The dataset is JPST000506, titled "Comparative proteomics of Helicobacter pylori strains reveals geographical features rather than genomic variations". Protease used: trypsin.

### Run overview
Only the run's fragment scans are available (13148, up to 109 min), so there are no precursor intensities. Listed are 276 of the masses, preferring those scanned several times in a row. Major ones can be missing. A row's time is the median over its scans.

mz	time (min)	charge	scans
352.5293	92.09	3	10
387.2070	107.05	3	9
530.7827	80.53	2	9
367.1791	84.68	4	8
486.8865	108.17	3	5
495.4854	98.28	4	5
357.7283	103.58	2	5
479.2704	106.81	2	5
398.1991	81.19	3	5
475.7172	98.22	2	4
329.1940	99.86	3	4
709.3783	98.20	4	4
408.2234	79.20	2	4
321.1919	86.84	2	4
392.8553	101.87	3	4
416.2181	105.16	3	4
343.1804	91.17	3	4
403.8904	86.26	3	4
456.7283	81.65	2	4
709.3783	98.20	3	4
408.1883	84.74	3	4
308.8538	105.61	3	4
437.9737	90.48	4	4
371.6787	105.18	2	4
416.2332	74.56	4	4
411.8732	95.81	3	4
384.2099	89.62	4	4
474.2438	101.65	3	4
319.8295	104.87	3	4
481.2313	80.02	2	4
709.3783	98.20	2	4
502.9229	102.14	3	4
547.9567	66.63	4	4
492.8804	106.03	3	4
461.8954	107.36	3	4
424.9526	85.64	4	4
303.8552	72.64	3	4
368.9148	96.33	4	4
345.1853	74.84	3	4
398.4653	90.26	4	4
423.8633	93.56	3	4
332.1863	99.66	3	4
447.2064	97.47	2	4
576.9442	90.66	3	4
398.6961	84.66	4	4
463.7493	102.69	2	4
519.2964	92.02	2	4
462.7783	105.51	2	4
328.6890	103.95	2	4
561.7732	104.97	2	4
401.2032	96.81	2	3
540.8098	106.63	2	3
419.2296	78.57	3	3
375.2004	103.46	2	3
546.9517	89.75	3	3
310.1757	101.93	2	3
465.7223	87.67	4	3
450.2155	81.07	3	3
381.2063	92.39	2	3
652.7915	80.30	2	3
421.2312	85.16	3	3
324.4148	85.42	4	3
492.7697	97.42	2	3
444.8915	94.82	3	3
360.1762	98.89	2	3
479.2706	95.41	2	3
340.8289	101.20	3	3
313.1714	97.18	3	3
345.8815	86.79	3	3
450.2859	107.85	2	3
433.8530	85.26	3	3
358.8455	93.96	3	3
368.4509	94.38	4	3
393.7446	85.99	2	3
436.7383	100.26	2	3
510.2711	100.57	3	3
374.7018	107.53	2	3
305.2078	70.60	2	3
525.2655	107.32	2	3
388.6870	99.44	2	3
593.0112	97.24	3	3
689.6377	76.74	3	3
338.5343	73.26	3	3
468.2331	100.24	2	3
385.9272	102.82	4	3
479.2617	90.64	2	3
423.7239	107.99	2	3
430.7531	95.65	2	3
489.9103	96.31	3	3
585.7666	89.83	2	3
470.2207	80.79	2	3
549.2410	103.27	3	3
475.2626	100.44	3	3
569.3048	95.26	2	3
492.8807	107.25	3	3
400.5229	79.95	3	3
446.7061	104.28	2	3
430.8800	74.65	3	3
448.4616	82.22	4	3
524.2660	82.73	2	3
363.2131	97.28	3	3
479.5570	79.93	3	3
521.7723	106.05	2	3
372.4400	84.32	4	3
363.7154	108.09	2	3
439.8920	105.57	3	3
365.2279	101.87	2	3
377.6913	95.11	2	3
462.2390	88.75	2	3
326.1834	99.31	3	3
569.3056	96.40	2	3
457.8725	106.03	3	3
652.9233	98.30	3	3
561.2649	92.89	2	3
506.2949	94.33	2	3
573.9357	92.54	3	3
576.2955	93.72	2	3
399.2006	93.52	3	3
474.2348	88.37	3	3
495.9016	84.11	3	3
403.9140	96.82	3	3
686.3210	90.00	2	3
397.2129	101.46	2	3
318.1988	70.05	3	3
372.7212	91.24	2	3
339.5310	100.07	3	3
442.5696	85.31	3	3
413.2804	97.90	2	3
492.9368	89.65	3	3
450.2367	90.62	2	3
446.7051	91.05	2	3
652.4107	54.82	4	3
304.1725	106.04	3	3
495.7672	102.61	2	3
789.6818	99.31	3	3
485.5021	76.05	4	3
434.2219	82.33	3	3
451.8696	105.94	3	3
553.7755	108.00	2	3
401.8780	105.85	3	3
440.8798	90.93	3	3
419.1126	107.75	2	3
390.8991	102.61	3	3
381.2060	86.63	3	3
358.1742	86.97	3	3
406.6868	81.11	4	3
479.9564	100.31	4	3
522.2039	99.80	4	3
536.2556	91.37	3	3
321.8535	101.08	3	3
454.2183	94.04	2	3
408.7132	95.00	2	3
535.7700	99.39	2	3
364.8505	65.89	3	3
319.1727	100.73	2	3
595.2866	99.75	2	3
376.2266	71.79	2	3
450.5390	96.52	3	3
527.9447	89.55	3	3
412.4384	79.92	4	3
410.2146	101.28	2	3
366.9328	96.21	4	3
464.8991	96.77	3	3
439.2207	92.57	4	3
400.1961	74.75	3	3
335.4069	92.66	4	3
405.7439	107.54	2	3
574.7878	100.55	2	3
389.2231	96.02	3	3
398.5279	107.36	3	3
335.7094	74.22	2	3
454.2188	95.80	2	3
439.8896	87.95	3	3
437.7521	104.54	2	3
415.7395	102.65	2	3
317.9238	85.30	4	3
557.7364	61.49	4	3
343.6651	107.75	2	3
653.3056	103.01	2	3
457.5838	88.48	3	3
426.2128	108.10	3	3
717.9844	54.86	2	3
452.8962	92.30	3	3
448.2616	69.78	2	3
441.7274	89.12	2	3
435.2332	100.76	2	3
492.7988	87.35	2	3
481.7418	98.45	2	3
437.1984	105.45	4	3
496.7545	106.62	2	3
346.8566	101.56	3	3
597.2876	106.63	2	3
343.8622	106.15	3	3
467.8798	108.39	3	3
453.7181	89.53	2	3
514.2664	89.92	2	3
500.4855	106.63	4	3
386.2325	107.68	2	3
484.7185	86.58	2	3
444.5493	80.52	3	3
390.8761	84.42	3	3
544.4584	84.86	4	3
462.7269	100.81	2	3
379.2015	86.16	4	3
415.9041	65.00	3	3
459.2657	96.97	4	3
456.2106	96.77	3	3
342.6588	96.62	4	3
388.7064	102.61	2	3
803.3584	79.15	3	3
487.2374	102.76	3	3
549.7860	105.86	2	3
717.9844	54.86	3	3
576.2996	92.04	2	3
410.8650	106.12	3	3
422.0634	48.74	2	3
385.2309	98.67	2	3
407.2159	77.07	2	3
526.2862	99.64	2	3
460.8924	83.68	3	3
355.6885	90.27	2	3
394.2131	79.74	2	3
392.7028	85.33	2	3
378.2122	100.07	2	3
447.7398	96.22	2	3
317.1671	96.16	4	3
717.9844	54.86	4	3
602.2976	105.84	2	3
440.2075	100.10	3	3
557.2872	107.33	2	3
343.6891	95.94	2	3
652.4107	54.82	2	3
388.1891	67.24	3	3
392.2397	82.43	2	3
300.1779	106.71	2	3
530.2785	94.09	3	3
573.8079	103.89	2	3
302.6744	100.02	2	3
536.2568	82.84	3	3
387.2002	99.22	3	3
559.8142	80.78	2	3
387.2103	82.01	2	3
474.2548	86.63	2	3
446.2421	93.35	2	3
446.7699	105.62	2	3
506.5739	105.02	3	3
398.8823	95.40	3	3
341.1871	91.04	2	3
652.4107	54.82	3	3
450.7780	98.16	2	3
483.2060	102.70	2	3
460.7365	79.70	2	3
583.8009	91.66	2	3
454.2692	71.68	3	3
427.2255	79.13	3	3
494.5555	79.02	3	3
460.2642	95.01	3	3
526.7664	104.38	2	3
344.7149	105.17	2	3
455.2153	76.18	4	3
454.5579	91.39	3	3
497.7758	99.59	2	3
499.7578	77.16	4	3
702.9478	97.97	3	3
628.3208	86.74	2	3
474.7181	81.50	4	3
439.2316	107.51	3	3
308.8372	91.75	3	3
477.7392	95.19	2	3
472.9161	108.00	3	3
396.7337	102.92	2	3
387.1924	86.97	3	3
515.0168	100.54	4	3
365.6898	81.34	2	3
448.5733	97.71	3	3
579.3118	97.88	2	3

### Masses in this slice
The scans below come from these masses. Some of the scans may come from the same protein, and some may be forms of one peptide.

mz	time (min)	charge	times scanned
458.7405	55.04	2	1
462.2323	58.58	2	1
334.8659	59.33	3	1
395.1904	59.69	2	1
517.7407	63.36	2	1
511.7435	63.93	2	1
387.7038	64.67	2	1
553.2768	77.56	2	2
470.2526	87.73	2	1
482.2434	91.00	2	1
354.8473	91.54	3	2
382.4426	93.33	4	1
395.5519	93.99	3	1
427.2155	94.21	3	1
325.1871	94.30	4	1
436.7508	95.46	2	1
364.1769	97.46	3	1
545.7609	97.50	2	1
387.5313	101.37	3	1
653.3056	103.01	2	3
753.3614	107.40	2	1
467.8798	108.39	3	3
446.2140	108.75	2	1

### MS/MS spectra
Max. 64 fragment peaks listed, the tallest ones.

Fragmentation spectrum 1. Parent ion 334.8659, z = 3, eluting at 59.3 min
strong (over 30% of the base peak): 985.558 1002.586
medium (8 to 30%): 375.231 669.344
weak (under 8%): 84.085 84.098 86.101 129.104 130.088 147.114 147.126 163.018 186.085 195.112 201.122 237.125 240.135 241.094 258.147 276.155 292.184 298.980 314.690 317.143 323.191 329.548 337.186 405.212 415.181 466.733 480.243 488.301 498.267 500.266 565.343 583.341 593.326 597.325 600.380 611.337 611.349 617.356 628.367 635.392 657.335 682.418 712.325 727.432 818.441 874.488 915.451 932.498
Peak annotations: nothing assigned
Top hit: unassigned

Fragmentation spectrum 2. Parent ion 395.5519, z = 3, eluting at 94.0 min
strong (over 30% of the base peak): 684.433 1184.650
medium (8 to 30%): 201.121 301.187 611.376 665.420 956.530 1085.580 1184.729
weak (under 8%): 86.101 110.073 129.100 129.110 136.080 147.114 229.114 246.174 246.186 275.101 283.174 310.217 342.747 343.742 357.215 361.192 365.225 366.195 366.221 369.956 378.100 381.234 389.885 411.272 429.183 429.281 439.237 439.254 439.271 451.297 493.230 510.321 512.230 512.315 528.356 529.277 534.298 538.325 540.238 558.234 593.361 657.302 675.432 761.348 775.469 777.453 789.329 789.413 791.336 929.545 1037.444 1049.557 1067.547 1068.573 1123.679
Peak annotations:
  147.114 y1
  301.187 y3
  429.281 y4
  528.356 y5
  665.420 y6
  956.530 y8
  1085.580 y9
  229.114 b2
  657.302 b5
  411.272 y4-H2O
  1067.547 y9-H2O
  1068.573 y9-NH3
  534.298 y9-H2O(2+)
  201.121 a2
  389.885 p-NH3(3+)
  1184.650 p
  558.234 int EYQH
  110.073 imm H
Top hit: VEYQHVKPGK - very high, 99%

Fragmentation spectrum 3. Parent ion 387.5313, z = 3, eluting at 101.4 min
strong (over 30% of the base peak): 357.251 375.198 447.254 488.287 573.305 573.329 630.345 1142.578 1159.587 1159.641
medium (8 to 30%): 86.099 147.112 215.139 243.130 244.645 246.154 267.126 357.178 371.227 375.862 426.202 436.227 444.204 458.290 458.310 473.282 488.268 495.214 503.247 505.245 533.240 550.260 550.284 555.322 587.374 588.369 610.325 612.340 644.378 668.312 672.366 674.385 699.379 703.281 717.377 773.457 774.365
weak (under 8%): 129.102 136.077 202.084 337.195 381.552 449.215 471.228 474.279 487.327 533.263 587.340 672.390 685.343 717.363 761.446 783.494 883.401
Peak annotations:
  147.112 y1
  357.251 y3
  458.290 y4
  573.329 y5
  630.345 y6
  717.377 y7
  243.130 b2
  357.178 b3
  444.204 b4
  703.281 b7
  129.102 y1-H2O
  555.322 y5-H2O
  612.340 y6-H2O
  699.379 y7-H2O
  426.202 b4-H2O
  215.139 a2
  86.099 imm L/I
Top hit: LENSSGDTPIK - very high, 99%

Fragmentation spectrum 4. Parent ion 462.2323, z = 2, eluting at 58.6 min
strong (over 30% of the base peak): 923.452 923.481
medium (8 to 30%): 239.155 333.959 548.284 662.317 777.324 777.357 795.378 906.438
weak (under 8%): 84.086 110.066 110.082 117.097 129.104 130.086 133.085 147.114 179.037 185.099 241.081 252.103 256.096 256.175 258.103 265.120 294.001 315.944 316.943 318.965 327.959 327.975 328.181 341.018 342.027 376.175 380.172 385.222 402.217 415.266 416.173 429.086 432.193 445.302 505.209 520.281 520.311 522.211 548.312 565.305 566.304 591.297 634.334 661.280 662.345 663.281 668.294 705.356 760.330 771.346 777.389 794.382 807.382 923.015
Peak annotations:
  147.114 y1
  376.175 y3
  668.294 y5
  256.175 b2
  548.284 b4
  662.317 b5
  777.357 b6
  129.104 y1-H2O
  130.086 y1-NH3
  239.155 b2-NH3
  402.217 b3-NH3
  760.330 b6-NH3
  380.172 b6-H2O(2+)
  634.334 a5
Top hit: VRYENDK - moderate, 65%

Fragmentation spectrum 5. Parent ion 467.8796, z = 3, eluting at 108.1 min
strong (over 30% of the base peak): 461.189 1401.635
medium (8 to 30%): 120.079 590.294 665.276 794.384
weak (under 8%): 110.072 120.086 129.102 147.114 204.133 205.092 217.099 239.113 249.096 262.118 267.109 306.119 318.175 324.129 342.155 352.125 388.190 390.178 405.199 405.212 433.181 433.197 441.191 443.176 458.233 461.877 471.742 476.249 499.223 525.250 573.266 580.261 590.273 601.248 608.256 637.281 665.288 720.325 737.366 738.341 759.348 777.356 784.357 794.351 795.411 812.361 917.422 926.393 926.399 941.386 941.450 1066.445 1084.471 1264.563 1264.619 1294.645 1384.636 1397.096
Peak annotations:
  147.114 y1
  204.133 y2
  318.175 y3
  405.212 y4
  476.249 y5
  590.294 y6
  737.366 y7
  794.384 y8
  941.450 y9
  1264.563 y12
  267.109 b2
  324.129 b3
  461.189 b4
  608.256 b5
  665.276 b6
  812.361 b7
  926.393 b8
  499.223 b9(2+)
  1084.471 b10
  129.102 y1-H2O
  388.190 y4-NH3
  458.233 y5-H2O
  573.266 y6-NH3
  720.325 y7-NH3
  777.356 y8-NH3
  249.096 b2-H2O
  306.119 b3-H2O
  443.176 b4-H2O
  794.351 b7-H2O
  1066.445 b10-H2O
  239.113 a2
  433.197 a4
  580.261 a5
  637.281 a6
  784.357 a7
  461.877 p-H2O(3+)
  1401.635 p
  262.118 int FN
  342.155 int GHF
  390.178 int GFNA
  110.072 imm H
  120.079 imm F
Top hit: HEGHFGFNASNGK - very high, 99%

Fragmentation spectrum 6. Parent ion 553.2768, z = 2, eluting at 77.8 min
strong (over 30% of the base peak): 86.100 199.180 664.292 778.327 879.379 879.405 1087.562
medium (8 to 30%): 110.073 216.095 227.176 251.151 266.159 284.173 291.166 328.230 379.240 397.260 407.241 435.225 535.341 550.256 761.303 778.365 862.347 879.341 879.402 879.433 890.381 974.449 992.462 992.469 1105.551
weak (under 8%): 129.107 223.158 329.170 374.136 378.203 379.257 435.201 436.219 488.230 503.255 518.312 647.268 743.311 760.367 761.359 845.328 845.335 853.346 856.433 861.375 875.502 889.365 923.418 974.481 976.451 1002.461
Peak annotations:
  291.166 y3
  378.203 y4
  435.225 y5
  550.256 y6
  664.292 y7
  778.327 y8
  879.379 y9
  992.462 y10
  227.176 b2
  647.268 y7-NH3
  761.303 y8-NH3
  861.375 y9-H2O
  862.347 y9-NH3
  974.449 y10-H2O
  488.230 y10-NH3(2+)
  199.180 a2
  1105.551 p
Top hit: LLTNNDGSGSK - high, 90%; else LLTNDNGSGSK - very low, 5%
More than one sequence is compatible with the scan.

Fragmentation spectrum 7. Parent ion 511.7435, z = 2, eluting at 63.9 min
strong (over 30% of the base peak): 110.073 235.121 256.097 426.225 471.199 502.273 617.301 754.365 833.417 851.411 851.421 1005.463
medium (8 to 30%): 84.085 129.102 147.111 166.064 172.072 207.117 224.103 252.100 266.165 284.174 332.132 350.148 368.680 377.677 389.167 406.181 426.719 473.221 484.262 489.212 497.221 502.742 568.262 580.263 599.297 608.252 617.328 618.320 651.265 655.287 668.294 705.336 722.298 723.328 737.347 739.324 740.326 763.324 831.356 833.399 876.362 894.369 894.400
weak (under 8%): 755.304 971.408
Peak annotations:
  147.111 y1
  284.174 y2
  502.273 y4
  617.301 y5
  754.365 y6
  377.677 y6(2+)
  851.411 y7
  172.072 b2
  406.181 b4
  739.324 b7
  876.362 b8
  129.102 y1-H2O
  484.262 y4-H2O
  599.297 y5-H2O
  737.347 y6-NH3
  368.680 y6-H2O(2+)
  833.399 y7-H2O
  252.100 b3-NH3
  722.298 b7-NH3
  502.742 p-H2O(2+)
  471.199 int HDFA
  110.073 imm H
Top hit: GNPHDFAHK - very high, 99%

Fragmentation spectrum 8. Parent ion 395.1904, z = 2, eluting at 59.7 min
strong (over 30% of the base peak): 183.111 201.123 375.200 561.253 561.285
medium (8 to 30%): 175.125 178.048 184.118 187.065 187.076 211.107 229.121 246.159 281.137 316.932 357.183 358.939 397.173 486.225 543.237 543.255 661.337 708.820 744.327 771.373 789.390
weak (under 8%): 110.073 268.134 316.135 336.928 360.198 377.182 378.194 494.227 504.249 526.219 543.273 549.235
Peak annotations:
  246.159 y2
  375.200 y3
  504.249 y4
  281.137 y5(2+)
  229.121 b2
  357.183 y3-H2O
  486.225 y4-H2O
  543.255 y5-H2O
  211.107 b2-H2O
  268.134 b3-H2O
  397.173 b4-H2O
  526.219 b5-H2O
  201.123 a2
Top hit: EVGEEAR - high, 95%

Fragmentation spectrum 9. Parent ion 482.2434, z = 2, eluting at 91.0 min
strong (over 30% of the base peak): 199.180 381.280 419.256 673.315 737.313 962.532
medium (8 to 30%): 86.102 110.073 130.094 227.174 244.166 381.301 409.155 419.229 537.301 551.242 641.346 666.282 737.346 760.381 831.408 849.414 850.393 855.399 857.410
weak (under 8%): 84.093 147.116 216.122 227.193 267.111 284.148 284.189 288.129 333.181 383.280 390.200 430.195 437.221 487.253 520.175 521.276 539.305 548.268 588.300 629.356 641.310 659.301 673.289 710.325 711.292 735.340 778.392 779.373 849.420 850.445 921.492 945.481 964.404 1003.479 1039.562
Peak annotations:
  147.116 y1
  333.181 y2
  551.242 y4
  666.282 y5
  737.313 y6
  850.393 y7
  227.174 b2
  487.253 y4-CH4SO
  673.315 y6-CH4SO
  199.180 a2
Top hit: LIADAM[Oxidation]E[Carbamidomethyl]K - moderate, 70%

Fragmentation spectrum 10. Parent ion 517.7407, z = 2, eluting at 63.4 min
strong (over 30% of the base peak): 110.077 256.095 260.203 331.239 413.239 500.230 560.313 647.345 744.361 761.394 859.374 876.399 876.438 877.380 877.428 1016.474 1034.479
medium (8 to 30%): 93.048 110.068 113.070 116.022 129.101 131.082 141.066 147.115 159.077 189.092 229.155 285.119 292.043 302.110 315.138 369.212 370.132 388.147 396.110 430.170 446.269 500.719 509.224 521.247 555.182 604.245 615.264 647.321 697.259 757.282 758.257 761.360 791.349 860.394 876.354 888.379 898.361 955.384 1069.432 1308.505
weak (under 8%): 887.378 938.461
Peak annotations:
  147.115 y1
  260.203 y2
  331.239 y3
  446.269 y4
  560.313 y5
  647.345 y6
  761.394 y7
  876.399 y8
  159.077 b2
  388.147 b4
  888.379 b9
  744.361 y7-NH3
  859.374 y8-NH3
  141.066 b2-H2O
  256.095 b3-H2O
  370.132 b4-H2O
  757.282 b8-H2O
  758.257 b8-NH3
  131.082 a2
  509.224 p-NH3(2+)
Top hit: GTDNSNDAIK - very high, 99%

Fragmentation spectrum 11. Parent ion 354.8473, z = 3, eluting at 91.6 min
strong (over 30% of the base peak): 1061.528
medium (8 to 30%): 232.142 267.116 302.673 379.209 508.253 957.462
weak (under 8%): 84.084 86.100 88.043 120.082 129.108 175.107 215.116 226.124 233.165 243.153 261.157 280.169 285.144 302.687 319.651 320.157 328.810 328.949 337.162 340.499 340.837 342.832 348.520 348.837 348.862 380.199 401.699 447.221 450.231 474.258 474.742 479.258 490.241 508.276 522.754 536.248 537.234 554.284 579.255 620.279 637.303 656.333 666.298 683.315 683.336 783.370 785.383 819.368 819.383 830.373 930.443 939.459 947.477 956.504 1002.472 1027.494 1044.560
Peak annotations: nothing assigned
Top hit: unidentified

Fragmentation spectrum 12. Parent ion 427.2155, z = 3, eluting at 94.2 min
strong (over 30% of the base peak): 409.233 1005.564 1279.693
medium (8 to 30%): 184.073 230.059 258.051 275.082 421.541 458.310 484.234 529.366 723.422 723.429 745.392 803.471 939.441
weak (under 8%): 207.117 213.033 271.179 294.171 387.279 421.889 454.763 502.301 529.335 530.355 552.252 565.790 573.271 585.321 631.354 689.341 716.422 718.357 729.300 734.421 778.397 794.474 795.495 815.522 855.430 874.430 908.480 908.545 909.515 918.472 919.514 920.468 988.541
Peak annotations:
  458.310 y4
  723.429 y6
  794.474 y7
  454.763 y8(2+)
  1005.564 y9
  275.082 b2
  271.179 y2-NH3
  988.541 y9-NH3
  421.541 p-NH3(3+)
Top hit: C[Carbamidomethyl]NPNAH[Carbamidomethyl]AGIIR - moderate, 70%

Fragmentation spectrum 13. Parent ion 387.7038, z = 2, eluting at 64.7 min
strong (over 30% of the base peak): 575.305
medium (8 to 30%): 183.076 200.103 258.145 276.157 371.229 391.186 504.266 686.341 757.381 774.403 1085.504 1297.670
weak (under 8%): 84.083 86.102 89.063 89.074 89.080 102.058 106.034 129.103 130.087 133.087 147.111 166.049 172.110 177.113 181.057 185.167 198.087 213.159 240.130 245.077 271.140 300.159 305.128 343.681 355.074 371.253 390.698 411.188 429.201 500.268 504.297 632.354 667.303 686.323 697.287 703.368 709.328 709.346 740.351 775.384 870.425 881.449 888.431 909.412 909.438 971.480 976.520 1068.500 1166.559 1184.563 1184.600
Peak annotations:
  147.111 y1
  276.157 y2
  391.186 y3
  504.266 y4
  575.305 y5
  703.368 y6
  200.103 b2
  271.140 b3
  129.103 y1-H2O
  130.087 y1-NH3
  258.145 y2-H2O
  686.341 y6-NH3
  183.076 b2-NH3
  172.110 a2
  774.403 p
  245.077 int DE
  429.201 int ALDE
Top hit: AQALDEK - very high, 99%

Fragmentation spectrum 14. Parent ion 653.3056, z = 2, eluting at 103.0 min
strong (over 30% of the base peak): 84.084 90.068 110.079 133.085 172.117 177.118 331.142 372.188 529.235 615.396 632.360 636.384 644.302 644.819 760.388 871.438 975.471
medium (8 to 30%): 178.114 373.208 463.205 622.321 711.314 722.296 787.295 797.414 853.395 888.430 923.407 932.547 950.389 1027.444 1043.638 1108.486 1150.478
Peak annotations:
  760.388 y6
  888.430 y7
  975.471 y8
  331.142 b3
  372.188 y3-NH3
  787.295 b7-NH3
  1027.444 b9-H2O
  644.302 p-H2O(2+)
Top hit: QAMSQEEIQNK - low, 60%

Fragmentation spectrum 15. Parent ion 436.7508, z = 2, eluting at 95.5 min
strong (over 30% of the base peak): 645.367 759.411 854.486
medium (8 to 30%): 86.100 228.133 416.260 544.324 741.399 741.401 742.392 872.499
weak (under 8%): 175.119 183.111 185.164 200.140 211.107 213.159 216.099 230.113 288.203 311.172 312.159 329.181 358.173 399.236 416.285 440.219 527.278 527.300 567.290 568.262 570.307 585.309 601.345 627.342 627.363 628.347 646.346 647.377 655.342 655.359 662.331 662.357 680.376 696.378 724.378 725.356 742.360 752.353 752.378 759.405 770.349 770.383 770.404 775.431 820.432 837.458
Peak annotations:
  175.119 y1
  288.203 y2
  416.260 y3
  544.324 y4
  645.367 y5
  759.411 y6
  228.133 b2
  329.181 b3
  399.236 y3-NH3
  527.300 y4-NH3
  627.363 y5-H2O
  628.347 y5-NH3
  741.401 y6-H2O
  742.392 y6-NH3
  211.107 b2-NH3
  311.172 b3-H2O
  312.159 b3-NH3
  440.219 b4-NH3
  567.290 b5-H2O
  680.376 b6-H2O
  200.140 a2
  872.499 p
  216.099 int NT
  230.113 int TQ
  358.173 int TQQ
Top hit: INTQQIR - very high, 99%

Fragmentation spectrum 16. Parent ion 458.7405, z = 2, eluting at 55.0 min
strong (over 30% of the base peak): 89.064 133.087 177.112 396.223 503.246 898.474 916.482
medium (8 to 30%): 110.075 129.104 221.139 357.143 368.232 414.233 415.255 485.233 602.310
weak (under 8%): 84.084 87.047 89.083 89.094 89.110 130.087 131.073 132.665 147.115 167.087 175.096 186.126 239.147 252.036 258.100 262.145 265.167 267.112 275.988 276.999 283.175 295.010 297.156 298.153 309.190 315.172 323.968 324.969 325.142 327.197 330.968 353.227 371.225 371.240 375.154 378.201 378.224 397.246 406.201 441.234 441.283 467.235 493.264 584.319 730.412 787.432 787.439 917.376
Peak annotations:
  147.115 y1
  262.145 y2
  406.201 y4
  503.246 y5
  602.310 y6
  730.412 y7
  787.432 y8
  315.172 b3
  414.233 b4
  129.104 y1-H2O
  130.087 y1-NH3
  485.233 y5-H2O
  297.156 b3-H2O
  396.223 b4-H2O
  916.482 p
  357.143 int PGSD
Top hit: EGKVPGSDK - very high, 99%

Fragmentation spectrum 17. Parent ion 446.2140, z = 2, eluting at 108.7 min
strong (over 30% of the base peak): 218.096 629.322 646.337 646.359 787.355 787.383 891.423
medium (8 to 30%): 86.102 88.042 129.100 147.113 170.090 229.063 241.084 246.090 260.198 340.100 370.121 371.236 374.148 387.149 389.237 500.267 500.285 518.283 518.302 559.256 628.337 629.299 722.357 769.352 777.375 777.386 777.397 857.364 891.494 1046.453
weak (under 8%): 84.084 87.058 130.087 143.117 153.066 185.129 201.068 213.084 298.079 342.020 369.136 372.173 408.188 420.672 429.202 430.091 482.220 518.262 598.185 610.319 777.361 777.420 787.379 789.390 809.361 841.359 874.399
Peak annotations:
  147.113 y1
  260.198 y2
  389.237 y3
  518.283 y4
  646.337 y5
  777.386 y6
  246.090 b2
  374.148 b3
  130.087 y1-NH3
  371.236 y3-H2O
  500.267 y4-H2O
  628.337 y5-H2O
  629.322 y5-NH3
  229.063 b2-NH3
  218.096 a2
  891.423 p
  372.173 int EEL
  387.149 int QEE
Top hit: NMQEELK - very high, 99%

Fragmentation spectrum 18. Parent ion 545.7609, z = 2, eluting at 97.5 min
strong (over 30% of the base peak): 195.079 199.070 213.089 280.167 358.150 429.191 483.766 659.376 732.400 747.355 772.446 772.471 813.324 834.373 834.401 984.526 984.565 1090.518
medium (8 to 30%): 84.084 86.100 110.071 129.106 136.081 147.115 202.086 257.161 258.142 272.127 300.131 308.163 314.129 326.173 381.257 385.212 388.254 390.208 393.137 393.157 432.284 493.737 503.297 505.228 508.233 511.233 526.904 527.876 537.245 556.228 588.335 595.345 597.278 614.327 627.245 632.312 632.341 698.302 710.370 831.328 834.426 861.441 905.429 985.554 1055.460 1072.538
Peak annotations:
  147.115 y1
  432.284 y4
  595.345 y5
  732.400 y6
  861.441 y7
  831.328 b7
  813.324 b7-H2O
  202.086 a2
  537.245 p-NH3(2+)
  1090.518 p
  110.071 imm H
Top hit: NDEHYTALK - high, 90%

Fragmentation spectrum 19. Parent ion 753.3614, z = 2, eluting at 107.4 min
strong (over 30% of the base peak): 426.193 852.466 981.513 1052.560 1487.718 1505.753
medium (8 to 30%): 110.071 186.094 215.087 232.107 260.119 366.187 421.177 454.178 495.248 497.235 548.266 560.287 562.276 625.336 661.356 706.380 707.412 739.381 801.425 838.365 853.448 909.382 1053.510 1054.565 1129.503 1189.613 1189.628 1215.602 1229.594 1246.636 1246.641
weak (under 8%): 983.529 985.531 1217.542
Peak annotations:
  625.336 y5
  739.381 y6
  852.466 y7
  981.513 y8
  1052.560 y9
  1189.613 y10
  1246.636 y11
  1229.594 y11-NH3
  1129.503 b10-H2O
  232.107 a2
  110.071 imm H
Top hit: C[Carbamidomethyl]VGHAEINHEALR - moderate, 65%; else C[Carbamidomethyl]VGHAEINHEAIR - very low, 25%
The I/L forms fit the peaks equally well.

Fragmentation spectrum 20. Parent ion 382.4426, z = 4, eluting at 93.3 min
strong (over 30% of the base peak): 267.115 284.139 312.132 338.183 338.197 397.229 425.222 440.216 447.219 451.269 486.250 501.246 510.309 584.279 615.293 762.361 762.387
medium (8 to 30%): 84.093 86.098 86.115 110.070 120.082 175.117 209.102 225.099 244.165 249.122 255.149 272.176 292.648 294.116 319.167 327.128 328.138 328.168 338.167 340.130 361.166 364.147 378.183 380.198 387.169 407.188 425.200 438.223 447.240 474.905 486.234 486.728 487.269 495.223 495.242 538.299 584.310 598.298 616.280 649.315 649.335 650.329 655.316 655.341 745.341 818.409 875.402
Peak annotations:
  175.117 y1
  447.240 y4
  584.279 y5
  292.648 y5(2+)
  655.316 y6
  328.168 y6(2+)
  875.402 y8
  495.223 y9(2+)
  312.132 b3
  425.222 b4
  538.299 b5
  319.167 y6-H2O(2+)
  486.234 y9-H2O(2+)
  294.116 b3-H2O
  284.139 a3
  378.183 p-NH3(4+)
  338.183 int SHI
  451.269 int SHII
  86.098 imm L/I
  110.070 imm H
Top hit: SSHIINGYAHSNAR - very high, 99%

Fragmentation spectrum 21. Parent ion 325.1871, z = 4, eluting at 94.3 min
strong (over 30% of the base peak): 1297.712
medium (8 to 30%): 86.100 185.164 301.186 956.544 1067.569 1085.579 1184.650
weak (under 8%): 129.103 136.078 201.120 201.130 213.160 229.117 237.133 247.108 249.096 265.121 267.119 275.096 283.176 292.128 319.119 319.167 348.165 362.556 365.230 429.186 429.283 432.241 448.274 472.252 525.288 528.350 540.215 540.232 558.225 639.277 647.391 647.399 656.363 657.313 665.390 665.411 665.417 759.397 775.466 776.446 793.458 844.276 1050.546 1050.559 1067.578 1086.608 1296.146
Relative to scan 2, this peptide measures about 113.09 Da heavier. Recurring here: that scan's y3, y4, y5, y6, y8 and y9.
Peak annotations:
  301.186 y3
  429.283 y4
  528.350 y5
  665.411 y6
  793.458 y7
  956.544 y8
  1085.579 y9
  1184.650 y10
  213.160 b2
  129.103 y1-H2O
  283.176 y3-H2O
  776.446 y7-NH3
  1067.569 y9-H2O
  185.164 a2
  365.230 int HVK
  429.186 int YQH
  136.078 imm Y
Top hit: IVEYQHVKPGK - very high, 99%

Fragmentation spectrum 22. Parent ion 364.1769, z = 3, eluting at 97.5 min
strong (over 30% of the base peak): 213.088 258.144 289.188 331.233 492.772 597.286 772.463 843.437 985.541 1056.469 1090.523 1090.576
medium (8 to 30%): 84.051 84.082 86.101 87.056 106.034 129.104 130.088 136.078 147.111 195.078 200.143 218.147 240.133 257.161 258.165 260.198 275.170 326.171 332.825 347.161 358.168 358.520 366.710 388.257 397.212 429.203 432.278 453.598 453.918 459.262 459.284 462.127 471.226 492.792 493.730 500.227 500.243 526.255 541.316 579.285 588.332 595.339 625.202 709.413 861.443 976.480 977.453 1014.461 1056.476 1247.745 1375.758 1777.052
The same neutral mass as scan 18, in a different charge state and at about the same time. Shared peaks include that scan's y1, y4, y5 and y7.
Peak annotations:
  147.111 y1
  260.198 y2
  331.233 y3
  432.278 y4
  595.339 y5
  366.710 y6(2+)
  861.443 y7
  976.480 y8
  130.088 y1-NH3
  843.437 y7-H2O
  87.056 a1
  358.168 p-H2O(3+)
  136.078 imm Y
Top hit: NDEHYTALK - very high, 99%

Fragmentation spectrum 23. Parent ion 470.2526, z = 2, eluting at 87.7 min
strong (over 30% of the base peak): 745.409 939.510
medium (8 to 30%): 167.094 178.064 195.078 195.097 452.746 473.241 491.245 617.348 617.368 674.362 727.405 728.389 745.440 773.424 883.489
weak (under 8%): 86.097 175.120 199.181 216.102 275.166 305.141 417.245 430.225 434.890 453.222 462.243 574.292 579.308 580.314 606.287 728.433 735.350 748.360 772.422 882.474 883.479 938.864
Peak annotations:
  175.120 y1
  417.245 y3
  617.368 y5
  745.409 y6
  882.474 y7
  727.405 y6-H2O
  728.389 y6-NH3
  305.141 b3-H2O
  748.360 b7-NH3
  167.094 a2
  86.097 imm L/I
Top hit: GHQSLIER - very high, 99%

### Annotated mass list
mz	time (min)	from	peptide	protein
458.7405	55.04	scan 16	EGKVPGSDK	hup
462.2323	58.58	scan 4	VRYENDK (uncertain)	rpoBC, if the peptide is right
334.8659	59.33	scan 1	unlabelled	-
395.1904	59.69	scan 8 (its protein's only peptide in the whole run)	EVGEEAR	NFACT protein RNA binding domain-containing protein (A0AAD1G399) (rests on one peptide)
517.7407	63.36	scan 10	GTDNSNDAIK	hpaA
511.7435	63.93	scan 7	GNPHDFAHK	hugZ (or a close relative)
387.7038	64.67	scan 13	AQALDEK	a variant or close relative of hpaA
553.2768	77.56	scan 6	LLTNNDGSGSK	a variant or close relative of hopQ
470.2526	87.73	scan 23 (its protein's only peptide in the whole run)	GHQSLIER	panC (rests on one peptide)
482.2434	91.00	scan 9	LIADAM[Oxidation]E[Carbamidomethyl]K (uncertain)	groEL, if the peptide is right
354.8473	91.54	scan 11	unlabelled	-
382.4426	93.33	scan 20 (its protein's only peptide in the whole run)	SSHIINGYAHSNAR	tsf (rests on one peptide)
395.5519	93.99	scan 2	VEYQHVKPGK	efp
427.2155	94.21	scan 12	C[Carbamidomethyl]NPNAH[Carbamidomethyl]AGIIR (uncertain)	nrdA, if the peptide is right
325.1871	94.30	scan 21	IVEYQHVKPGK	efp
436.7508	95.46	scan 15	INTQQIR	cagA
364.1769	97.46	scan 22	NDEHYTALK	Agmatine deiminase (A0ABD7CA78)
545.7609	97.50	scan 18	NDEHYTALK	Agmatine deiminase (A0ABD7CA78)
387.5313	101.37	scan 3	LENSSGDTPIK	fbp
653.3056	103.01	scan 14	QAMSQEEIQNK (uncertain)	cagA, if the peptide is right
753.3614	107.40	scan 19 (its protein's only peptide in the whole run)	C[Carbamidomethyl]VGHAEINHEALR (I or L uncertain)	Cytosine-specific methyltransferase (A0AAW8XF48) (rests on one peptide)
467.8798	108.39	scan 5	HEGHFGFNASNGK	groEL
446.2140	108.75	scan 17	NMQEELK	Agmatine deiminase (A0ABD7CA78)

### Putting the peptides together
- Scans 2 and 21: 2 peptides of Elongation factor P (efp, P56004). These scans cover residues 23-33 of its 187 residues.
- Scans 10 and 13: 2 peptides of Neuraminyllactose-binding hemagglutinin (hpaA, Q48254) or of its close relatives.
- Scans 17, 18 and 22: 2 peptides of Agmatine deiminase (HGK51_00240, A0ABD7CA78). These scans cover residues 224-239 of its 330 residues.